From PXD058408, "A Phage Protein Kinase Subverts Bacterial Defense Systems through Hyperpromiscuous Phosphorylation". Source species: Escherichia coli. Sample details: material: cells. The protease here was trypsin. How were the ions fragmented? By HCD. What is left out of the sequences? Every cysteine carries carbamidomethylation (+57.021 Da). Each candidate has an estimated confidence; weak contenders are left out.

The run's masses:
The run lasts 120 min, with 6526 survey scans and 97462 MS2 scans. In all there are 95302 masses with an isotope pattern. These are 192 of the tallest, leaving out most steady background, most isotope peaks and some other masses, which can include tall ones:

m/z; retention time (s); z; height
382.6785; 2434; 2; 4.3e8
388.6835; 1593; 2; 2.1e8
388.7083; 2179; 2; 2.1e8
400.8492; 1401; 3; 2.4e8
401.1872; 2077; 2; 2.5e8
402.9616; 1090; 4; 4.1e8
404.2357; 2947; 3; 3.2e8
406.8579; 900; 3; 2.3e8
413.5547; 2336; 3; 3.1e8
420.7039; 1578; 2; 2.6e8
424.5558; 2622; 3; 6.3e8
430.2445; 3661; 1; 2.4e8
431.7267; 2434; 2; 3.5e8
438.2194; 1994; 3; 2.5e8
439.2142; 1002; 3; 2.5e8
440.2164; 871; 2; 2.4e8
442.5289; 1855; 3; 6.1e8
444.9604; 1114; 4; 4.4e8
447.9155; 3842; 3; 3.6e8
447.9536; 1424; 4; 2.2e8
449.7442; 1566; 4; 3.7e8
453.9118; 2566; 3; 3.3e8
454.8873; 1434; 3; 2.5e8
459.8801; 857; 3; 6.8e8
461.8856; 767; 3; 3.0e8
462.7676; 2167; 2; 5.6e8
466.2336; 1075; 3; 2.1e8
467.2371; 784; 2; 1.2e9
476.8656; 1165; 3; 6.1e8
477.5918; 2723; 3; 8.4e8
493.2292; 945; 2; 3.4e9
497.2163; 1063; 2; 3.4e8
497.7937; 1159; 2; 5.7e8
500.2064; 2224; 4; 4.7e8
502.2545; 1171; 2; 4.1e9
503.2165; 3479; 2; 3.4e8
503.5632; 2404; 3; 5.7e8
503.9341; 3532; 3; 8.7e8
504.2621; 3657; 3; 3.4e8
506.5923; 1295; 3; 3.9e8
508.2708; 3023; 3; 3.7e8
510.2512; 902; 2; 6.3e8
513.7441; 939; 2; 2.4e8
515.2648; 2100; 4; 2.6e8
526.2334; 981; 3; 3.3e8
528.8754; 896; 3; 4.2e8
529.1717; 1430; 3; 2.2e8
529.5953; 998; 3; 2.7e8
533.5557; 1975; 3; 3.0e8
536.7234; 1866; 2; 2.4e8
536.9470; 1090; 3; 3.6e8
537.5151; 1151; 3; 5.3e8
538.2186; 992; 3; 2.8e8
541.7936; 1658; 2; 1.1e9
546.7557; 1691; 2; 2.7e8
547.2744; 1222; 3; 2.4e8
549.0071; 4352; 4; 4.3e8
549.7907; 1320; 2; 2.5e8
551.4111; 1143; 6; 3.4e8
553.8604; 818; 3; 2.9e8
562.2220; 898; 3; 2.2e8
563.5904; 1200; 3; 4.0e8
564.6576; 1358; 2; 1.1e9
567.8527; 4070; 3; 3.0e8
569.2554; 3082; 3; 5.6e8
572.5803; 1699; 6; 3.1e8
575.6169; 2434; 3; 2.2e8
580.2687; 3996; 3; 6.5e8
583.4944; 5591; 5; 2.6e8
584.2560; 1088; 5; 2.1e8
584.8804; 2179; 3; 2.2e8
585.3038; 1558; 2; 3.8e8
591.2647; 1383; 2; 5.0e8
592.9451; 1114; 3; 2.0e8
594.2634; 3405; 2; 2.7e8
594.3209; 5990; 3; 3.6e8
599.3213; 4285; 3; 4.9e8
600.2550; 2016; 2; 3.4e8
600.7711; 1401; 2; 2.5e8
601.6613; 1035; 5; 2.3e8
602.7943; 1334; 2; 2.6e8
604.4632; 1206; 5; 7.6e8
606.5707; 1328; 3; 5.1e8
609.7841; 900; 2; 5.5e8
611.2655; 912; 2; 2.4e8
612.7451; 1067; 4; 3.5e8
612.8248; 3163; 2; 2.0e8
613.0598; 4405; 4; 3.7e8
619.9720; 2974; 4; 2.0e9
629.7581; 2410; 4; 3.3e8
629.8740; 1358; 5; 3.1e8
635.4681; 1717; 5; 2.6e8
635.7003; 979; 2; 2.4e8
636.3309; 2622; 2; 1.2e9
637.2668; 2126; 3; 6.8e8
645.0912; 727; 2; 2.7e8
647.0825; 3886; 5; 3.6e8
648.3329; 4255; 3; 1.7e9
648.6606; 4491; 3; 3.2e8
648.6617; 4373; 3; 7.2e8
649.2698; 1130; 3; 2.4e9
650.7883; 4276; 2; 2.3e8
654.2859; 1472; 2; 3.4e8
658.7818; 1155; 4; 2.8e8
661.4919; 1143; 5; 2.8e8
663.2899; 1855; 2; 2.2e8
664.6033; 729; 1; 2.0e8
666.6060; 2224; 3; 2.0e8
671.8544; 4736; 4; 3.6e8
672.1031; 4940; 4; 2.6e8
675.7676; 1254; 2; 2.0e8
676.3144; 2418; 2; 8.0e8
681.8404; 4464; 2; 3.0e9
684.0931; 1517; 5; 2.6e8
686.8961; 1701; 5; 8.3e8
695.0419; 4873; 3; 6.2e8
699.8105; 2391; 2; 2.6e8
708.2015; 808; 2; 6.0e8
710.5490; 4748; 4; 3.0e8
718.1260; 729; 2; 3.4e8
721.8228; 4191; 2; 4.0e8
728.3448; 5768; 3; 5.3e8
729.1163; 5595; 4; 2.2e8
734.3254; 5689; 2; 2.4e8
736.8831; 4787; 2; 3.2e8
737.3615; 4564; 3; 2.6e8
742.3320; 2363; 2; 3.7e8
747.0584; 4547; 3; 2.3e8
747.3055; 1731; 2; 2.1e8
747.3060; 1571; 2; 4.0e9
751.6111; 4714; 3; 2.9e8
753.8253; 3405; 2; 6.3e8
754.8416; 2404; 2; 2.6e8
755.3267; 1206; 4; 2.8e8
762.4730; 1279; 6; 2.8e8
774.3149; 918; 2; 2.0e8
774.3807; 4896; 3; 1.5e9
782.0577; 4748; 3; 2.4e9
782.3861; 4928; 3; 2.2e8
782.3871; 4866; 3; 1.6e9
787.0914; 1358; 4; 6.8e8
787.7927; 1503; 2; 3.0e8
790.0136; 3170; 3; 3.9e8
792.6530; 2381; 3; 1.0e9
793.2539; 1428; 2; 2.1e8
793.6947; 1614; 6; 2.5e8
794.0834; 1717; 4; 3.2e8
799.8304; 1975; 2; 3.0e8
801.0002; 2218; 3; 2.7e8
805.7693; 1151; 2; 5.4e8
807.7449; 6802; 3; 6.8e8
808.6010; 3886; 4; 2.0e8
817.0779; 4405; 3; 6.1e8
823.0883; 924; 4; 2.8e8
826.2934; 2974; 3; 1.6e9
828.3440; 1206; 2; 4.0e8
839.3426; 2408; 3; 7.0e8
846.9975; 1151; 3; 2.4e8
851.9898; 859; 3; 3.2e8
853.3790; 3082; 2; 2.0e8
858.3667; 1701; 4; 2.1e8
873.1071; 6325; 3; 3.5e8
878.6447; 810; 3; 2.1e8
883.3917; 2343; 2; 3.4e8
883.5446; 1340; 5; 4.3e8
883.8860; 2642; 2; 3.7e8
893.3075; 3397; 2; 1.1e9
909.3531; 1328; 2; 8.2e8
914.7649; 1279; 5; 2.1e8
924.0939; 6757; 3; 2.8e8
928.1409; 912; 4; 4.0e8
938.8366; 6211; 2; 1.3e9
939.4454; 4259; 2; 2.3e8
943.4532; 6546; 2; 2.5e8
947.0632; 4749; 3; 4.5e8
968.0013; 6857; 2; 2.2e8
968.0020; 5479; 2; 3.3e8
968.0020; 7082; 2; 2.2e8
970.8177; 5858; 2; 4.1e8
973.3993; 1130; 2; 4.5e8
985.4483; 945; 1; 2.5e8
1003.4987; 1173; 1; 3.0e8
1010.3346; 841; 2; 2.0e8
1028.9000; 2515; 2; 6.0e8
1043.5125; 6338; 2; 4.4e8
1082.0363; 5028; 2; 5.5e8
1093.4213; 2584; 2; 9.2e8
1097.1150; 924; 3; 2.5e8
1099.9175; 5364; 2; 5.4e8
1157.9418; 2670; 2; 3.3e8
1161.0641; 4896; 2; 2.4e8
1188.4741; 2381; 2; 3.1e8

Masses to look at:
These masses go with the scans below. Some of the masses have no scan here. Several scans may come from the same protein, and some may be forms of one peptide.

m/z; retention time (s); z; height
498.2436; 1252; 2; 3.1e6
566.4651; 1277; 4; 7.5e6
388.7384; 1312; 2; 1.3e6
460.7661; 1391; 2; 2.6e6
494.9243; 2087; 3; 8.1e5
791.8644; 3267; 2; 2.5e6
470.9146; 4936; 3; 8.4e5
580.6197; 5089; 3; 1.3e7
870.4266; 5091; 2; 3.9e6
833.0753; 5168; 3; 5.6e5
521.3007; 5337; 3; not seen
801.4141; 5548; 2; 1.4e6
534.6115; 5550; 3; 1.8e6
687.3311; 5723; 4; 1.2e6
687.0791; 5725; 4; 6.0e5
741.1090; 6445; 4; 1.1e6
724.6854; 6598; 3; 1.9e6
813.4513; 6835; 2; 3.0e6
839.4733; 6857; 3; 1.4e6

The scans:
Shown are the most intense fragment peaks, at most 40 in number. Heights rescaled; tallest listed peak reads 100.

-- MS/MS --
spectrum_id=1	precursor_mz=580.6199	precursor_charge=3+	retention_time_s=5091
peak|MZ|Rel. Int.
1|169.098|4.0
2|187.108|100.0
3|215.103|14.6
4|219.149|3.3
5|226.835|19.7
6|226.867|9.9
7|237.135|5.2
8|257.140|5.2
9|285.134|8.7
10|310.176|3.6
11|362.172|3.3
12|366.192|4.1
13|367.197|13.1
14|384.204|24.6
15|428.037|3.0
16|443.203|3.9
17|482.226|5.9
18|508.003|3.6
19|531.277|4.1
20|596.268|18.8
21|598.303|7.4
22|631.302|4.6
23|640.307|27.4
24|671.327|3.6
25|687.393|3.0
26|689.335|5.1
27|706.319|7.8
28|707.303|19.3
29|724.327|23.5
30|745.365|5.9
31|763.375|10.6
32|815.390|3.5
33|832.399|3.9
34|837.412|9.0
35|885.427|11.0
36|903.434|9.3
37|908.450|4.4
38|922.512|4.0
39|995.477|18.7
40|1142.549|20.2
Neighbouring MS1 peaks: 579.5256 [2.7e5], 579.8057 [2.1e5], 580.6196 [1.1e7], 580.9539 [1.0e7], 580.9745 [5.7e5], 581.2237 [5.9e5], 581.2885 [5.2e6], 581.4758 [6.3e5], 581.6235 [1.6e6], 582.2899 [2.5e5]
Sequence: DVFVHFSAIQNDGYK
How sure: 99%
Source protein: Cold shock protein CspA (cspA, P0A9Y1)
Peak labels: 187.108 a2; 215.103 b2; 237.135 internal VH; 257.140 internal HF-28; 285.134 internal HF; 310.176 y2; 362.172 b3; 367.197 y3; 384.204 internal FVH; 443.203 internal HFSA; 482.226 y4; 596.268 y5; 598.303 b5; 631.302 y11-18^2; 640.307 y11^2; 706.319 y6-18; 707.303 y6-17; 724.327 y6; 745.365 b6; 763.375 y13^2; 832.399 b7; 837.412 y7; 885.427 b8-18; 903.434 b8; 908.450 y8; 995.477 y9; 1142.549 y10

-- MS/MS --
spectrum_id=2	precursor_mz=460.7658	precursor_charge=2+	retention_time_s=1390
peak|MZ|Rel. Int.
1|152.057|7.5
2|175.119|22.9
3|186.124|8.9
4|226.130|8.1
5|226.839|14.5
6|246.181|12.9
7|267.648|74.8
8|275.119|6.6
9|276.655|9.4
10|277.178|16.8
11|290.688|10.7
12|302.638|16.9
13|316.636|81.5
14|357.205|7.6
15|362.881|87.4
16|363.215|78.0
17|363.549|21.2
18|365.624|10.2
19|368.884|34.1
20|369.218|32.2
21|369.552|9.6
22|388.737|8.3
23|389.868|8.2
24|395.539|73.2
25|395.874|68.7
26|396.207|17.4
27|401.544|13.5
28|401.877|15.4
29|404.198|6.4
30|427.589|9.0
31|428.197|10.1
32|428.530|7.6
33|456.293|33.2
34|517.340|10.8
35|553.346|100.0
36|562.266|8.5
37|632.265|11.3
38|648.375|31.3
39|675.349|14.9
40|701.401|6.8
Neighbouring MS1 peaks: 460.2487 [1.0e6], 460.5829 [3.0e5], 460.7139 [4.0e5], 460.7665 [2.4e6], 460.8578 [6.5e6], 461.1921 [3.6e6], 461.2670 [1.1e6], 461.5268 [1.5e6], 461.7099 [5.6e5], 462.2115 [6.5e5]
Sequence: SGKMTGIVK
How sure: 90%
Source protein: Cold shock protein CspA (cspA, P0A9Y1)
Peak labels: 246.181 y2; 388.737 y7^2; 404.198 b4; 517.340 y5; 562.266 b6; 648.375 y6; 675.349 b7

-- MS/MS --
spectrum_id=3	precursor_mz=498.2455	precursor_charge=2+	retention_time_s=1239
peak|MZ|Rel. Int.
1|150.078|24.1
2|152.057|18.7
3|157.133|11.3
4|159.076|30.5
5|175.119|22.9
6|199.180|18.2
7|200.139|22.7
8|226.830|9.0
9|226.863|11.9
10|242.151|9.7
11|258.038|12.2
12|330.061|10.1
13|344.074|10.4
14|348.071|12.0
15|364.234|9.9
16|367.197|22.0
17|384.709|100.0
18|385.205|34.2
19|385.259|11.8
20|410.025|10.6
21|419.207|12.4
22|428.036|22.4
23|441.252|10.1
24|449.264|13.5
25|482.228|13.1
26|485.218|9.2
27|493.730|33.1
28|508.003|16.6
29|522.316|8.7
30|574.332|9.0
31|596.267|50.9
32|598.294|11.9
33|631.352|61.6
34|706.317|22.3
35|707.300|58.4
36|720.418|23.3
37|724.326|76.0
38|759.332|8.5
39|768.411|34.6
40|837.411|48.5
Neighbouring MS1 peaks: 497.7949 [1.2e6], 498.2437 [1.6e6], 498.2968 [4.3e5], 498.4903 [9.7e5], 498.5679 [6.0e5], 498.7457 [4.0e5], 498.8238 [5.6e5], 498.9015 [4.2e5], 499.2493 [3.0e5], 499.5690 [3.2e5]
Compared with scan 1, the neutral mass is about 744.36 Da lighter. Recurring here: scan 1's y3, y4, y5, y6 and y7. Shifted by that mass: that scan's b8 to 159.076 (b2 here).
Sequence: SAIQNDGYK
How sure: 99%
Source protein: Cold shock protein CspA (cspA, P0A9Y1)
Peak labels: 159.076 b2; 367.197 y3; 419.207 y7^2; 482.228 y4; 596.267 y5; 706.317 y6-18; 707.300 y6-17; 724.326 y6; 837.411 y7

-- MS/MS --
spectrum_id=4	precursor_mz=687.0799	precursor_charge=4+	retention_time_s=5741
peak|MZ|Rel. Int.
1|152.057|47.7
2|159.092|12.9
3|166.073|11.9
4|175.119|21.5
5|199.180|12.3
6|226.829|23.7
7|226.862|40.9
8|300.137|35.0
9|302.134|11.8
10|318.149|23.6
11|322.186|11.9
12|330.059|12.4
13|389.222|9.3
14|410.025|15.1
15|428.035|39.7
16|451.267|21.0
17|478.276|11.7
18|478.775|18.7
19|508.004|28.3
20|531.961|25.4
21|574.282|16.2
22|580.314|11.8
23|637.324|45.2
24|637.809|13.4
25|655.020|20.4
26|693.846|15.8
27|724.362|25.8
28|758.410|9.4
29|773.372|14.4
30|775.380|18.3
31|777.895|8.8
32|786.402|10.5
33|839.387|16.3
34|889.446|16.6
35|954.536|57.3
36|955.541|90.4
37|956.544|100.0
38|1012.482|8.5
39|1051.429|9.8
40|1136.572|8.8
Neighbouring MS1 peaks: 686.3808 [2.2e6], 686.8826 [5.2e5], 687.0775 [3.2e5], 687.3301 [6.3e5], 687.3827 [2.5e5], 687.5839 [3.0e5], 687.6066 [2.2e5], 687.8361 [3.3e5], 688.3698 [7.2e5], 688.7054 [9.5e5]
Sequence: KADETIDVYTHIYLDEDSGEYLR
How sure: 90%
Peak labels: 175.119 y1; 451.267 y3; 580.314 y4; 637.324 y5; 693.846 b12^2; 724.362 y6; 773.372 b7; 775.380 b13^2; 839.387 y7; 889.446 b15^2

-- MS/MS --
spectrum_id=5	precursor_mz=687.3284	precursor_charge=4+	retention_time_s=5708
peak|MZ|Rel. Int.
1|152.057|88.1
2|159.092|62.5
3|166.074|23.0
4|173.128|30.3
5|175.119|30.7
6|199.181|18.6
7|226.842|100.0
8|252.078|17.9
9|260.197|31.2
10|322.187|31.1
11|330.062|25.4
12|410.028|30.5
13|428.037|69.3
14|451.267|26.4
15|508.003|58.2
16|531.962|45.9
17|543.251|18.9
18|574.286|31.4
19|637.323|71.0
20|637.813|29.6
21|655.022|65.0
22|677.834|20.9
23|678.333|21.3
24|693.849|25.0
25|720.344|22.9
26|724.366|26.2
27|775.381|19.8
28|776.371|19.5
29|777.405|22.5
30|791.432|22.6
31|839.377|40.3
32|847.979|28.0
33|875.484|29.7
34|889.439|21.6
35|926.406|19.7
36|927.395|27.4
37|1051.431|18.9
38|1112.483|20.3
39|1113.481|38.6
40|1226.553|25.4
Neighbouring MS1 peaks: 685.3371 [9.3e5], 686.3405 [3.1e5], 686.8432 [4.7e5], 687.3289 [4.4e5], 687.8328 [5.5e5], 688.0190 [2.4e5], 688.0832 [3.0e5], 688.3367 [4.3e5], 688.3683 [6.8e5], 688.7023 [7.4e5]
Sequence: KADETIDVYTHIYLDEDSGEYLR as its M+1 isotope
How sure: 90%
Peak labels: 175.119 y1; 451.267 y3; 637.323 y5; 693.849 b12^2; 724.366 y6; 775.381 b13^2; 889.439 b15^2

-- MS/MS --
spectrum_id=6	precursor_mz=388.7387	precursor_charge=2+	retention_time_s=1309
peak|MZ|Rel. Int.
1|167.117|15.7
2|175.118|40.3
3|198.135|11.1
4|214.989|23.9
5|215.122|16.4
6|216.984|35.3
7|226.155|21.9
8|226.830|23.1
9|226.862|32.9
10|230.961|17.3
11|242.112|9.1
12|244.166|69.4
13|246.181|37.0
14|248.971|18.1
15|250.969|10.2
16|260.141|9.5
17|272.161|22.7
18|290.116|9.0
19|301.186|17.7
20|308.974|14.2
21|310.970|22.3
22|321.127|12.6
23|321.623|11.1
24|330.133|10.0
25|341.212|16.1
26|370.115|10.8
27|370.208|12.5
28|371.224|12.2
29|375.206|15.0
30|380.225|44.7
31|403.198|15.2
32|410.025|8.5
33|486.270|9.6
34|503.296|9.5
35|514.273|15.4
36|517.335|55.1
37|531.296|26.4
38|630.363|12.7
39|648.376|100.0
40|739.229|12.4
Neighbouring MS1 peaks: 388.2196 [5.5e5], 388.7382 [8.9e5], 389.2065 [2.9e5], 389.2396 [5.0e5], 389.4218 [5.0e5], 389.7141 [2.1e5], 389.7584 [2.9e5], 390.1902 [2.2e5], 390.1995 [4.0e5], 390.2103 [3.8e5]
Compared with scan 2, this peptide measures about 144.05 Da lighter. Shared peaks include that scan's y2, y5 and y6. Shifted by that mass: that scan's b4 to 260.141 (b2 here), b7 to 531.296 (b5 here).
Sequence: KMTGIVK
How sure: 80%
Close rivals: KMTGLVK, 15%
I/L variants: identical fragment masses.
Source protein: Cold shock protein CspA (cspA, P0A9Y1) (or a close relative)
Peak labels under the best match: 246.181 y2; 260.141 b2; 272.161 internal TGI; 290.116 internal MTG; 380.225 prec-17^2; 403.198 internal MTGI; 514.273 b5-17; 517.335 y5; 531.296 b5; 630.363 b6; 648.376 y6

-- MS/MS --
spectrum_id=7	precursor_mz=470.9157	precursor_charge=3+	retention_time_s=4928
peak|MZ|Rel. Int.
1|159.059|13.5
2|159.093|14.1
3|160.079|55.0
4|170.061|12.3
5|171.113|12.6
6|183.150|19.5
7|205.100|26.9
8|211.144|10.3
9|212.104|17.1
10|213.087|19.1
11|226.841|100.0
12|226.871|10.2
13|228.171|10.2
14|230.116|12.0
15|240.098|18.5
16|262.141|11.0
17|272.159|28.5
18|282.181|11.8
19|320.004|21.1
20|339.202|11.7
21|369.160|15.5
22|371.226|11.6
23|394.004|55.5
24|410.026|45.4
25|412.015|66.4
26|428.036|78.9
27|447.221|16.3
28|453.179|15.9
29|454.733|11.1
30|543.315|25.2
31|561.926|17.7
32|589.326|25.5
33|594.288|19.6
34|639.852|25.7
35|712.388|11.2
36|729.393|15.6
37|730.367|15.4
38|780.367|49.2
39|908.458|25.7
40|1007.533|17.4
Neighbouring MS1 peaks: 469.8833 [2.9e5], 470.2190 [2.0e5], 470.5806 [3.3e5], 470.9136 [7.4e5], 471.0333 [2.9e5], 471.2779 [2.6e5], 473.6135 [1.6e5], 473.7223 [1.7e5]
Sequence: MTGIVKWFNADK as its M+1 isotope
How sure: 95%
Source protein: Cold shock protein CspA (cspA, P0A9Y1) (or a close relative)
Peak labels: 159.093 imm(W); 205.100 a2; 262.141 y2; 272.159 internal TGI; 371.226 internal TGIV; 447.221 y4; 454.733 y7^2; 589.326 y10^2; 594.288 y5; 639.852 y11^2; 780.367 y6; 908.458 y7; 1007.533 y8

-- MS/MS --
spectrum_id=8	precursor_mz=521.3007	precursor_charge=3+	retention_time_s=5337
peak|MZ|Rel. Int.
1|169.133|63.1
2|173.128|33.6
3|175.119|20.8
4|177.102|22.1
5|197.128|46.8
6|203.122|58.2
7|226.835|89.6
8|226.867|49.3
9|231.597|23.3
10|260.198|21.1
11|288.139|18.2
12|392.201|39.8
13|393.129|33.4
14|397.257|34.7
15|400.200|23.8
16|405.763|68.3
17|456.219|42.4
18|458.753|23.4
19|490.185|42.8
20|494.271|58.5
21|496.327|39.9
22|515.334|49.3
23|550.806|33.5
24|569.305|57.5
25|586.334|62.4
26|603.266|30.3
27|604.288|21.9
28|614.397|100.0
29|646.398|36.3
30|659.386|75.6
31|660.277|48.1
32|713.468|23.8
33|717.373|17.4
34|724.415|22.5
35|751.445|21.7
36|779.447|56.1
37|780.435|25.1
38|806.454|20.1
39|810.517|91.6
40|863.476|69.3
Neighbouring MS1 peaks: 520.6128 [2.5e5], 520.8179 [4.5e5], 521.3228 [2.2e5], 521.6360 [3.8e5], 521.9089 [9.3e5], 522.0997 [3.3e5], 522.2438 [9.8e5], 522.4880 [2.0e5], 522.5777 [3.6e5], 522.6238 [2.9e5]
Sequence: SRPDIPLHALAMLK
How sure: 99%
Source protein: Aconitate hydratase B (acnB, P36683)
Peak labels: 260.198 y2; 456.219 b4; 458.753 b8^2; 494.271 b9^2; 550.806 b10^2; 569.305 b5; 586.334 b11^2; 646.398 y6; 751.445 a7; 779.447 b7

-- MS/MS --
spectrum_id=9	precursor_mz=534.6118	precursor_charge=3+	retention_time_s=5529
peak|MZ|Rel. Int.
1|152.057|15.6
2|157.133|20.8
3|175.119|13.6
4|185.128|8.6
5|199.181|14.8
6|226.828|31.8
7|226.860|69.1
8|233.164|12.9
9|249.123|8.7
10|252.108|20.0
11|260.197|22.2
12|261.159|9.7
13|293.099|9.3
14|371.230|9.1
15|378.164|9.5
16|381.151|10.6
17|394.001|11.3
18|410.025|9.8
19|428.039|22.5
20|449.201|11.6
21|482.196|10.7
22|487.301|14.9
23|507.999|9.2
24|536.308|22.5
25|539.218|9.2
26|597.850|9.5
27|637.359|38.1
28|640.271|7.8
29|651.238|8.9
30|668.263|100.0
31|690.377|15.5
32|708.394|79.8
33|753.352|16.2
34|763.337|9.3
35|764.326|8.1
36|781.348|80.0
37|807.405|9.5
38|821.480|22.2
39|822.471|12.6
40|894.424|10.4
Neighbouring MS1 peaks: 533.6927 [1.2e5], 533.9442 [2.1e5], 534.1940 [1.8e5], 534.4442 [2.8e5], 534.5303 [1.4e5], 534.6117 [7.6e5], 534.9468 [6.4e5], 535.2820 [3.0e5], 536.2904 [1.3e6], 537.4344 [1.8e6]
Sequence: NHETGELLATFELK
How sure: 99%
Source protein: Aconitate hydratase B (acnB, P36683)
Peak labels: 157.133 internal LA-28; 185.128 internal LA; 249.123 internal TF; 252.108 b2; 260.197 y2; 371.230 y3-18; 378.164 internal TFE; 381.151 b3; 449.201 internal ATFE; 482.196 b4; 536.308 y4; 539.218 b5; 637.359 y5; 640.271 a6; 651.238 b6-17; 668.263 b6; 690.377 y6-18; 708.394 y6; 753.352 a7; 763.337 b7-18; 764.326 b7-17; 781.348 b7; 821.480 y7; 894.424 b8

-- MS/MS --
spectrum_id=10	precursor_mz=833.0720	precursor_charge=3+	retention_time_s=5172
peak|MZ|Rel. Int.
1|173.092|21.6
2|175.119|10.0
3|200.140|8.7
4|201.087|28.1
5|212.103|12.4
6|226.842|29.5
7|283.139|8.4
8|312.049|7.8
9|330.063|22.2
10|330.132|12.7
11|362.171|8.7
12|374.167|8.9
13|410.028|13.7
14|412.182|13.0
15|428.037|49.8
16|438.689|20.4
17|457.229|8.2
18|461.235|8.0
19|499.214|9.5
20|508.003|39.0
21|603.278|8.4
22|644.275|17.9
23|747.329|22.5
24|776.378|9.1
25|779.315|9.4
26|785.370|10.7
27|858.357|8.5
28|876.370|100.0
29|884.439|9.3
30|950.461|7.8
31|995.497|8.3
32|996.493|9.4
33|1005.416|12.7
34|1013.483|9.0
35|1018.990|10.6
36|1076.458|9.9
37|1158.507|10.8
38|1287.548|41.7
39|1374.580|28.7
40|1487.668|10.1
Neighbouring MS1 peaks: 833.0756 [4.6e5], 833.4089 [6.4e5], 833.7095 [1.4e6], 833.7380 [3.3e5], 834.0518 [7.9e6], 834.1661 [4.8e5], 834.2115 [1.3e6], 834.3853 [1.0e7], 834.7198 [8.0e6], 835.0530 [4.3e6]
Sequence: DVFVHFSAIQNDGYKSLDEGQK
How sure: 60%
Source protein: Cold shock protein CspA (cspA, P0A9Y1), if the peptide is right
Peak labels: 362.171 b3; 461.235 b4; 776.378 y7; 950.461 y17^2; 1018.990 b18^2

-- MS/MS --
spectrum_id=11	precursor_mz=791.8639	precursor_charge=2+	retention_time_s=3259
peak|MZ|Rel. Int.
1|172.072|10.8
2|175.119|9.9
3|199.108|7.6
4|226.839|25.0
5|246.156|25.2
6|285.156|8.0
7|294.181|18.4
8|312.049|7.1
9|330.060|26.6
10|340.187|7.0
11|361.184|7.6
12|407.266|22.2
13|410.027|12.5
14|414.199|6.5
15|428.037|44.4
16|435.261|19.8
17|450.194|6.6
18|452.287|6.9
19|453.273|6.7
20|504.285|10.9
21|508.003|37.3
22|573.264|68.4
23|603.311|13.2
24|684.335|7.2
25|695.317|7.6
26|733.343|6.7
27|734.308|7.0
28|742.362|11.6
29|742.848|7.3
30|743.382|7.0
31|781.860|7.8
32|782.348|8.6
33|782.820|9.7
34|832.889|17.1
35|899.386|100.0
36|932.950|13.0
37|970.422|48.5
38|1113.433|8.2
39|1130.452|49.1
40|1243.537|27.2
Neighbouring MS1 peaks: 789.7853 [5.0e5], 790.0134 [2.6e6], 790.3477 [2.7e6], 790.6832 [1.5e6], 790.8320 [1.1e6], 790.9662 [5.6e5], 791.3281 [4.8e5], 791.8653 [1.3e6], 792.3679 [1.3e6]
Sequence: EPILCAPNDPDDAR
How sure: 99%
Source protein: Aconitate hydratase B (acnB, P36683)
Peak labels: 175.119 y1; 199.108 a2; 246.156 y2; 340.187 b3; 361.184 y3; 435.261 b4-18; 450.194 y8^2; 453.273 b4; 573.264 y5; 684.335 b6; 899.386 y8; 970.422 y9; 1113.433 y10-17; 1130.452 y10; 1243.537 y11

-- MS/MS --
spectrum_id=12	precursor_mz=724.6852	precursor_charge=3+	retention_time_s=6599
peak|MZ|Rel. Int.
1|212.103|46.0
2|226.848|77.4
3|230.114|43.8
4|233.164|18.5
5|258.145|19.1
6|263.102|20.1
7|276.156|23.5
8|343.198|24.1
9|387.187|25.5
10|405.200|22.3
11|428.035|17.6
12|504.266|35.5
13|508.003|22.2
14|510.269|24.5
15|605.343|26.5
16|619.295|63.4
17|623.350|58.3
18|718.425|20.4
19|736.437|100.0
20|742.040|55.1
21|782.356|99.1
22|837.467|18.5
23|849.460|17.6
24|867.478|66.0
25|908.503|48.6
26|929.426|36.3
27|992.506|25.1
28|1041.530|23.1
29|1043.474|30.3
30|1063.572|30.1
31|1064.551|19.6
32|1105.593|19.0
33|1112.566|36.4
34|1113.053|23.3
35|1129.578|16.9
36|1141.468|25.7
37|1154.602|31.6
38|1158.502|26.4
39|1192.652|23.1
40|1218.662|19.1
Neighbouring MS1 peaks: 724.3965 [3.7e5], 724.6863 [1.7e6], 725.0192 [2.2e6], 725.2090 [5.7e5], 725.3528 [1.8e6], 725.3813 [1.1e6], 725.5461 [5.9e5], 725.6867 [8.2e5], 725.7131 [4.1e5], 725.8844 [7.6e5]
Sequence: ALSHTLLMFDNFYDVEEK
How sure: 99%
Source protein: Aconitate hydratase B (acnB, P36683)
Peak labels: 258.145 y2-18; 263.102 internal FD; 276.156 y2; 387.187 y3-18; 405.200 y3; 504.266 y4; 510.269 b5; 605.343 b6-18; 619.295 y5; 623.350 b6; 718.425 b7-18; 736.437 b7; 782.356 y6; 849.460 b8-18; 867.478 b8; 929.426 y7; 1043.474 y8; 1129.578 b10; 1141.468 y9-17; 1158.502 y9

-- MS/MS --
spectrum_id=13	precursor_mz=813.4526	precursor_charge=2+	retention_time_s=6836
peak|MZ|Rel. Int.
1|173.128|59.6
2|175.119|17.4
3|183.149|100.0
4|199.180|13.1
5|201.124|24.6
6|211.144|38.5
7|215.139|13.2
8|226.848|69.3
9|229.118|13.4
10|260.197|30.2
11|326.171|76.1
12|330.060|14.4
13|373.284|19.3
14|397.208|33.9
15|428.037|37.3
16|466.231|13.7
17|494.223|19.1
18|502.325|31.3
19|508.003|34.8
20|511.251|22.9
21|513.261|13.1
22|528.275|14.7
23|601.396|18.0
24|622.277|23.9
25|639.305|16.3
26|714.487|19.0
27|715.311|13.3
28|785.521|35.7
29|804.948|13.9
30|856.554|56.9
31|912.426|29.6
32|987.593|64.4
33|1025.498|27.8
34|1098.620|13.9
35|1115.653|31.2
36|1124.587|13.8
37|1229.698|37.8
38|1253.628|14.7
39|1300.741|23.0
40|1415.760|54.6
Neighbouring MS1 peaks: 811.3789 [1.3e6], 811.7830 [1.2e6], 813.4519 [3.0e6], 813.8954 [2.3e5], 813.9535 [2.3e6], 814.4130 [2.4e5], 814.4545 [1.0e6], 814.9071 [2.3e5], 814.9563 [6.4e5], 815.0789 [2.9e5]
Sequence: PLDANQMAALVELLK
How sure: 99%
Source protein: Aconitate hydratase B (acnB, P36683)
Peak labels: 183.149 a2; 201.124 internal LD-28; 211.144 b2; 229.118 internal LD; 260.197 y2; 326.171 b3; 373.284 y3; 397.208 b4; 494.223 b5-17; 502.325 y4; 511.251 b5; 601.396 y5; 622.277 b6-17; 639.305 b6; 714.487 y6; 785.521 y7; 804.948 prec-17^2; 856.554 y8; 912.426 b9; 987.593 y9; 1025.498 b10; 1098.620 y10-17; 1115.653 y10; 1124.587 b11; 1229.698 y11; 1253.628 b12; 1300.741 y12; 1415.760 y13

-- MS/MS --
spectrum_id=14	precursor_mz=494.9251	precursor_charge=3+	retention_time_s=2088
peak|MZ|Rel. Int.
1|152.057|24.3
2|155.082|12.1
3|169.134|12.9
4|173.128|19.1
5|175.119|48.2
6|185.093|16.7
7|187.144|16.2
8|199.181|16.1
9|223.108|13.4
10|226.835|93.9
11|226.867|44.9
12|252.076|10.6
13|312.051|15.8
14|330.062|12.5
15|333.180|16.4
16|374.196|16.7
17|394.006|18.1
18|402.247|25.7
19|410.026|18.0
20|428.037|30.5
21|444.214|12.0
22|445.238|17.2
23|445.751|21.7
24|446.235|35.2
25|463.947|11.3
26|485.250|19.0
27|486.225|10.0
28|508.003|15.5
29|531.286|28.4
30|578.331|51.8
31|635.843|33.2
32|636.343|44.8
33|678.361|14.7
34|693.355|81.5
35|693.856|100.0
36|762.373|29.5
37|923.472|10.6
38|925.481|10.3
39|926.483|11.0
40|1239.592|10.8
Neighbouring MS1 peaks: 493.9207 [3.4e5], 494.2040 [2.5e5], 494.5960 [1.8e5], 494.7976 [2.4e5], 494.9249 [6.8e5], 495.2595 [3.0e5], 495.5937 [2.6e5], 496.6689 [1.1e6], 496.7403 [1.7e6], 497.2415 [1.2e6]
Sequence: PDDARPLSAVQGEK
How sure: 80%
Source protein: Aconitate hydratase B (acnB, P36683), if the peptide is right
Peak labels: 185.093 a2; 333.180 y3; 374.196 b7-18^2; 444.214 y4-17; 578.331 y11^2; 635.843 y12^2; 636.343 y12^2 M+1; 693.355 y13^2; 693.856 y13^2 M+1; 923.472 b9

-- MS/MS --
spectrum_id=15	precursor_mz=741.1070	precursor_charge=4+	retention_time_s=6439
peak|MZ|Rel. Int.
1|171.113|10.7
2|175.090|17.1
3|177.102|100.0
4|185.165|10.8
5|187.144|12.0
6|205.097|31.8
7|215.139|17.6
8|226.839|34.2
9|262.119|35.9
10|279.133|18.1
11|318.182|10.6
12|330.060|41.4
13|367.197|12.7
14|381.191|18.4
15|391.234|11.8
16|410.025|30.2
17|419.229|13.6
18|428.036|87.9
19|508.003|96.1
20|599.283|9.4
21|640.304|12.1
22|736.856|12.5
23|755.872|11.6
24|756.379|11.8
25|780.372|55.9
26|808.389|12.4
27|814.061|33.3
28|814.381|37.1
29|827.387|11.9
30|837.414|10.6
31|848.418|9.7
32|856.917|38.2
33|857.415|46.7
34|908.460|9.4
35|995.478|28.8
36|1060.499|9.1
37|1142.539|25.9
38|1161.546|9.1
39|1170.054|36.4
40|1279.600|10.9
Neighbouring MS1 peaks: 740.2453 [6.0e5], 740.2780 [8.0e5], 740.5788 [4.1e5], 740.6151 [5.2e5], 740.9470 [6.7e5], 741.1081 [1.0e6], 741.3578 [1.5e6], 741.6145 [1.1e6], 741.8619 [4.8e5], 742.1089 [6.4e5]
Relative to scan 1, this peptide measures about 1221.56 Da heavier. Shared peaks include that scan's y3, y7, y8, y9, y10 and y11^2.
Sequence: GFGFITPDDGSKDVFVHFSAIQNDGYK
How sure: 90%
Source protein: Cold shock protein CspA (cspA, P0A9Y1)
Peak labels: 177.102 a2; 187.144 internal IT-28; 205.097 b2; 215.139 internal IT; 262.119 b3; 318.182 internal GFI; 367.197 y3; 419.229 internal GFIT; 640.304 y11^2; 736.856 prec-17^4; 780.372 y21^3; 814.061 y22^3; 827.387 b23^3; 837.414 y7; 908.460 y8; 995.478 y9; 1142.539 y10; 1161.546 y21-17^2; 1170.054 y21^2; 1279.600 y11

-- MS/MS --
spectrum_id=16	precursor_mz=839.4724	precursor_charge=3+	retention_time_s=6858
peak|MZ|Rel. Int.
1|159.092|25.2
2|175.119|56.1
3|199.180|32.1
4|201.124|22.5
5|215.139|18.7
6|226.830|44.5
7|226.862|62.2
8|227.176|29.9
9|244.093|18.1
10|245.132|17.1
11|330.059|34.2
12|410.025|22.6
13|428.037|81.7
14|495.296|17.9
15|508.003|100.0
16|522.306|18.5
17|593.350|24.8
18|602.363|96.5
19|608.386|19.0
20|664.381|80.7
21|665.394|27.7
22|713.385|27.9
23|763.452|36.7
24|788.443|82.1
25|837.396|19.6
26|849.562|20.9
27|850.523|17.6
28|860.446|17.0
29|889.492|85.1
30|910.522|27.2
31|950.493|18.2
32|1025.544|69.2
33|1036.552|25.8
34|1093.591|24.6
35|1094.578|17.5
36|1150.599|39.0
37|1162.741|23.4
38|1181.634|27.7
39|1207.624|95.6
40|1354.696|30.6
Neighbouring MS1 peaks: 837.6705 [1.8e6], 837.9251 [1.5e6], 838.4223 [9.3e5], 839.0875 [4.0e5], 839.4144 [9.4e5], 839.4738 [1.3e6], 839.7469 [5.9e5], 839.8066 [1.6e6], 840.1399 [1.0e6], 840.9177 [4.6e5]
Sequence: IKPGQLVLLEAFGGGFTWGSALVR
How sure: 90%
Source protein: Beta-ketoacyl-[acyl-carrier-protein] synthase III (fabH, P0A6R2)
Peak labels: 159.092 imm(W); 175.119 y1; 495.296 internal PGQLV; 602.363 y6; 788.443 y7; 849.562 b8; 889.492 y8; 1036.552 y9; 1093.591 y10; 1150.599 y11; 1162.741 b11; 1207.624 y12; 1354.696 y13

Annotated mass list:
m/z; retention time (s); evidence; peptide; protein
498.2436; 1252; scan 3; SAIQNDGYK; cspA
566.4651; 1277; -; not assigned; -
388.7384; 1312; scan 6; KMTGIVK (I or L uncertain); cspA (or a close relative)
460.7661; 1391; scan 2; SGKMTGIVK; cspA
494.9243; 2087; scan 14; PDDARPLSAVQGEK (uncertain); acnB, if the peptide is right
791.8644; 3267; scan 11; EPILCAPNDPDDAR; acnB
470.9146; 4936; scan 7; MTGIVKWFNADK as its M+1 isotope; cspA (or a close relative)
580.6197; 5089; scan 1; DVFVHFSAIQNDGYK; cspA
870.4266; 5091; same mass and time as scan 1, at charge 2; DVFVHFSAIQNDGYK; cspA
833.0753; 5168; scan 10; DVFVHFSAIQNDGYKSLDEGQK (uncertain); cspA, if the peptide is right
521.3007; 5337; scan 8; SRPDIPLHALAMLK; acnB
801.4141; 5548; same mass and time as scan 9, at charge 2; NHETGELLATFELK; acnB
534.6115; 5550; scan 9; NHETGELLATFELK; acnB
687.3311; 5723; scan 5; KADETIDVYTHIYLDEDSGEYLR as its M+1 isotope; -
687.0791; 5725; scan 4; KADETIDVYTHIYLDEDSGEYLR; -
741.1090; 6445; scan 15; GFGFITPDDGSKDVFVHFSAIQNDGYK; cspA
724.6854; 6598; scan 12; ALSHTLLMFDNFYDVEEK; acnB
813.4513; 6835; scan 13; PLDANQMAALVELLK; acnB
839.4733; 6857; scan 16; IKPGQLVLLEAFGGGFTWGSALVR; fabH

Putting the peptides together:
- Scans 1, 2, 3, 6, 7 and 15: 6 peptides of Cold shock protein CspA (cspA, P0A9Y1). These scans cover residues 2-43 of its 70 residues. 2 of the peptides could also come from a close relative. Scan 10 may belong here too.
- Scans 8, 9, 11, 12 and 13: 5 peptides of Aconitate hydratase B (acnB, P36683). These scans cover residues 21-35, 118-135, 190-203, 318-331 and 679-692 of its 865 residues. Scan 14 may belong here too.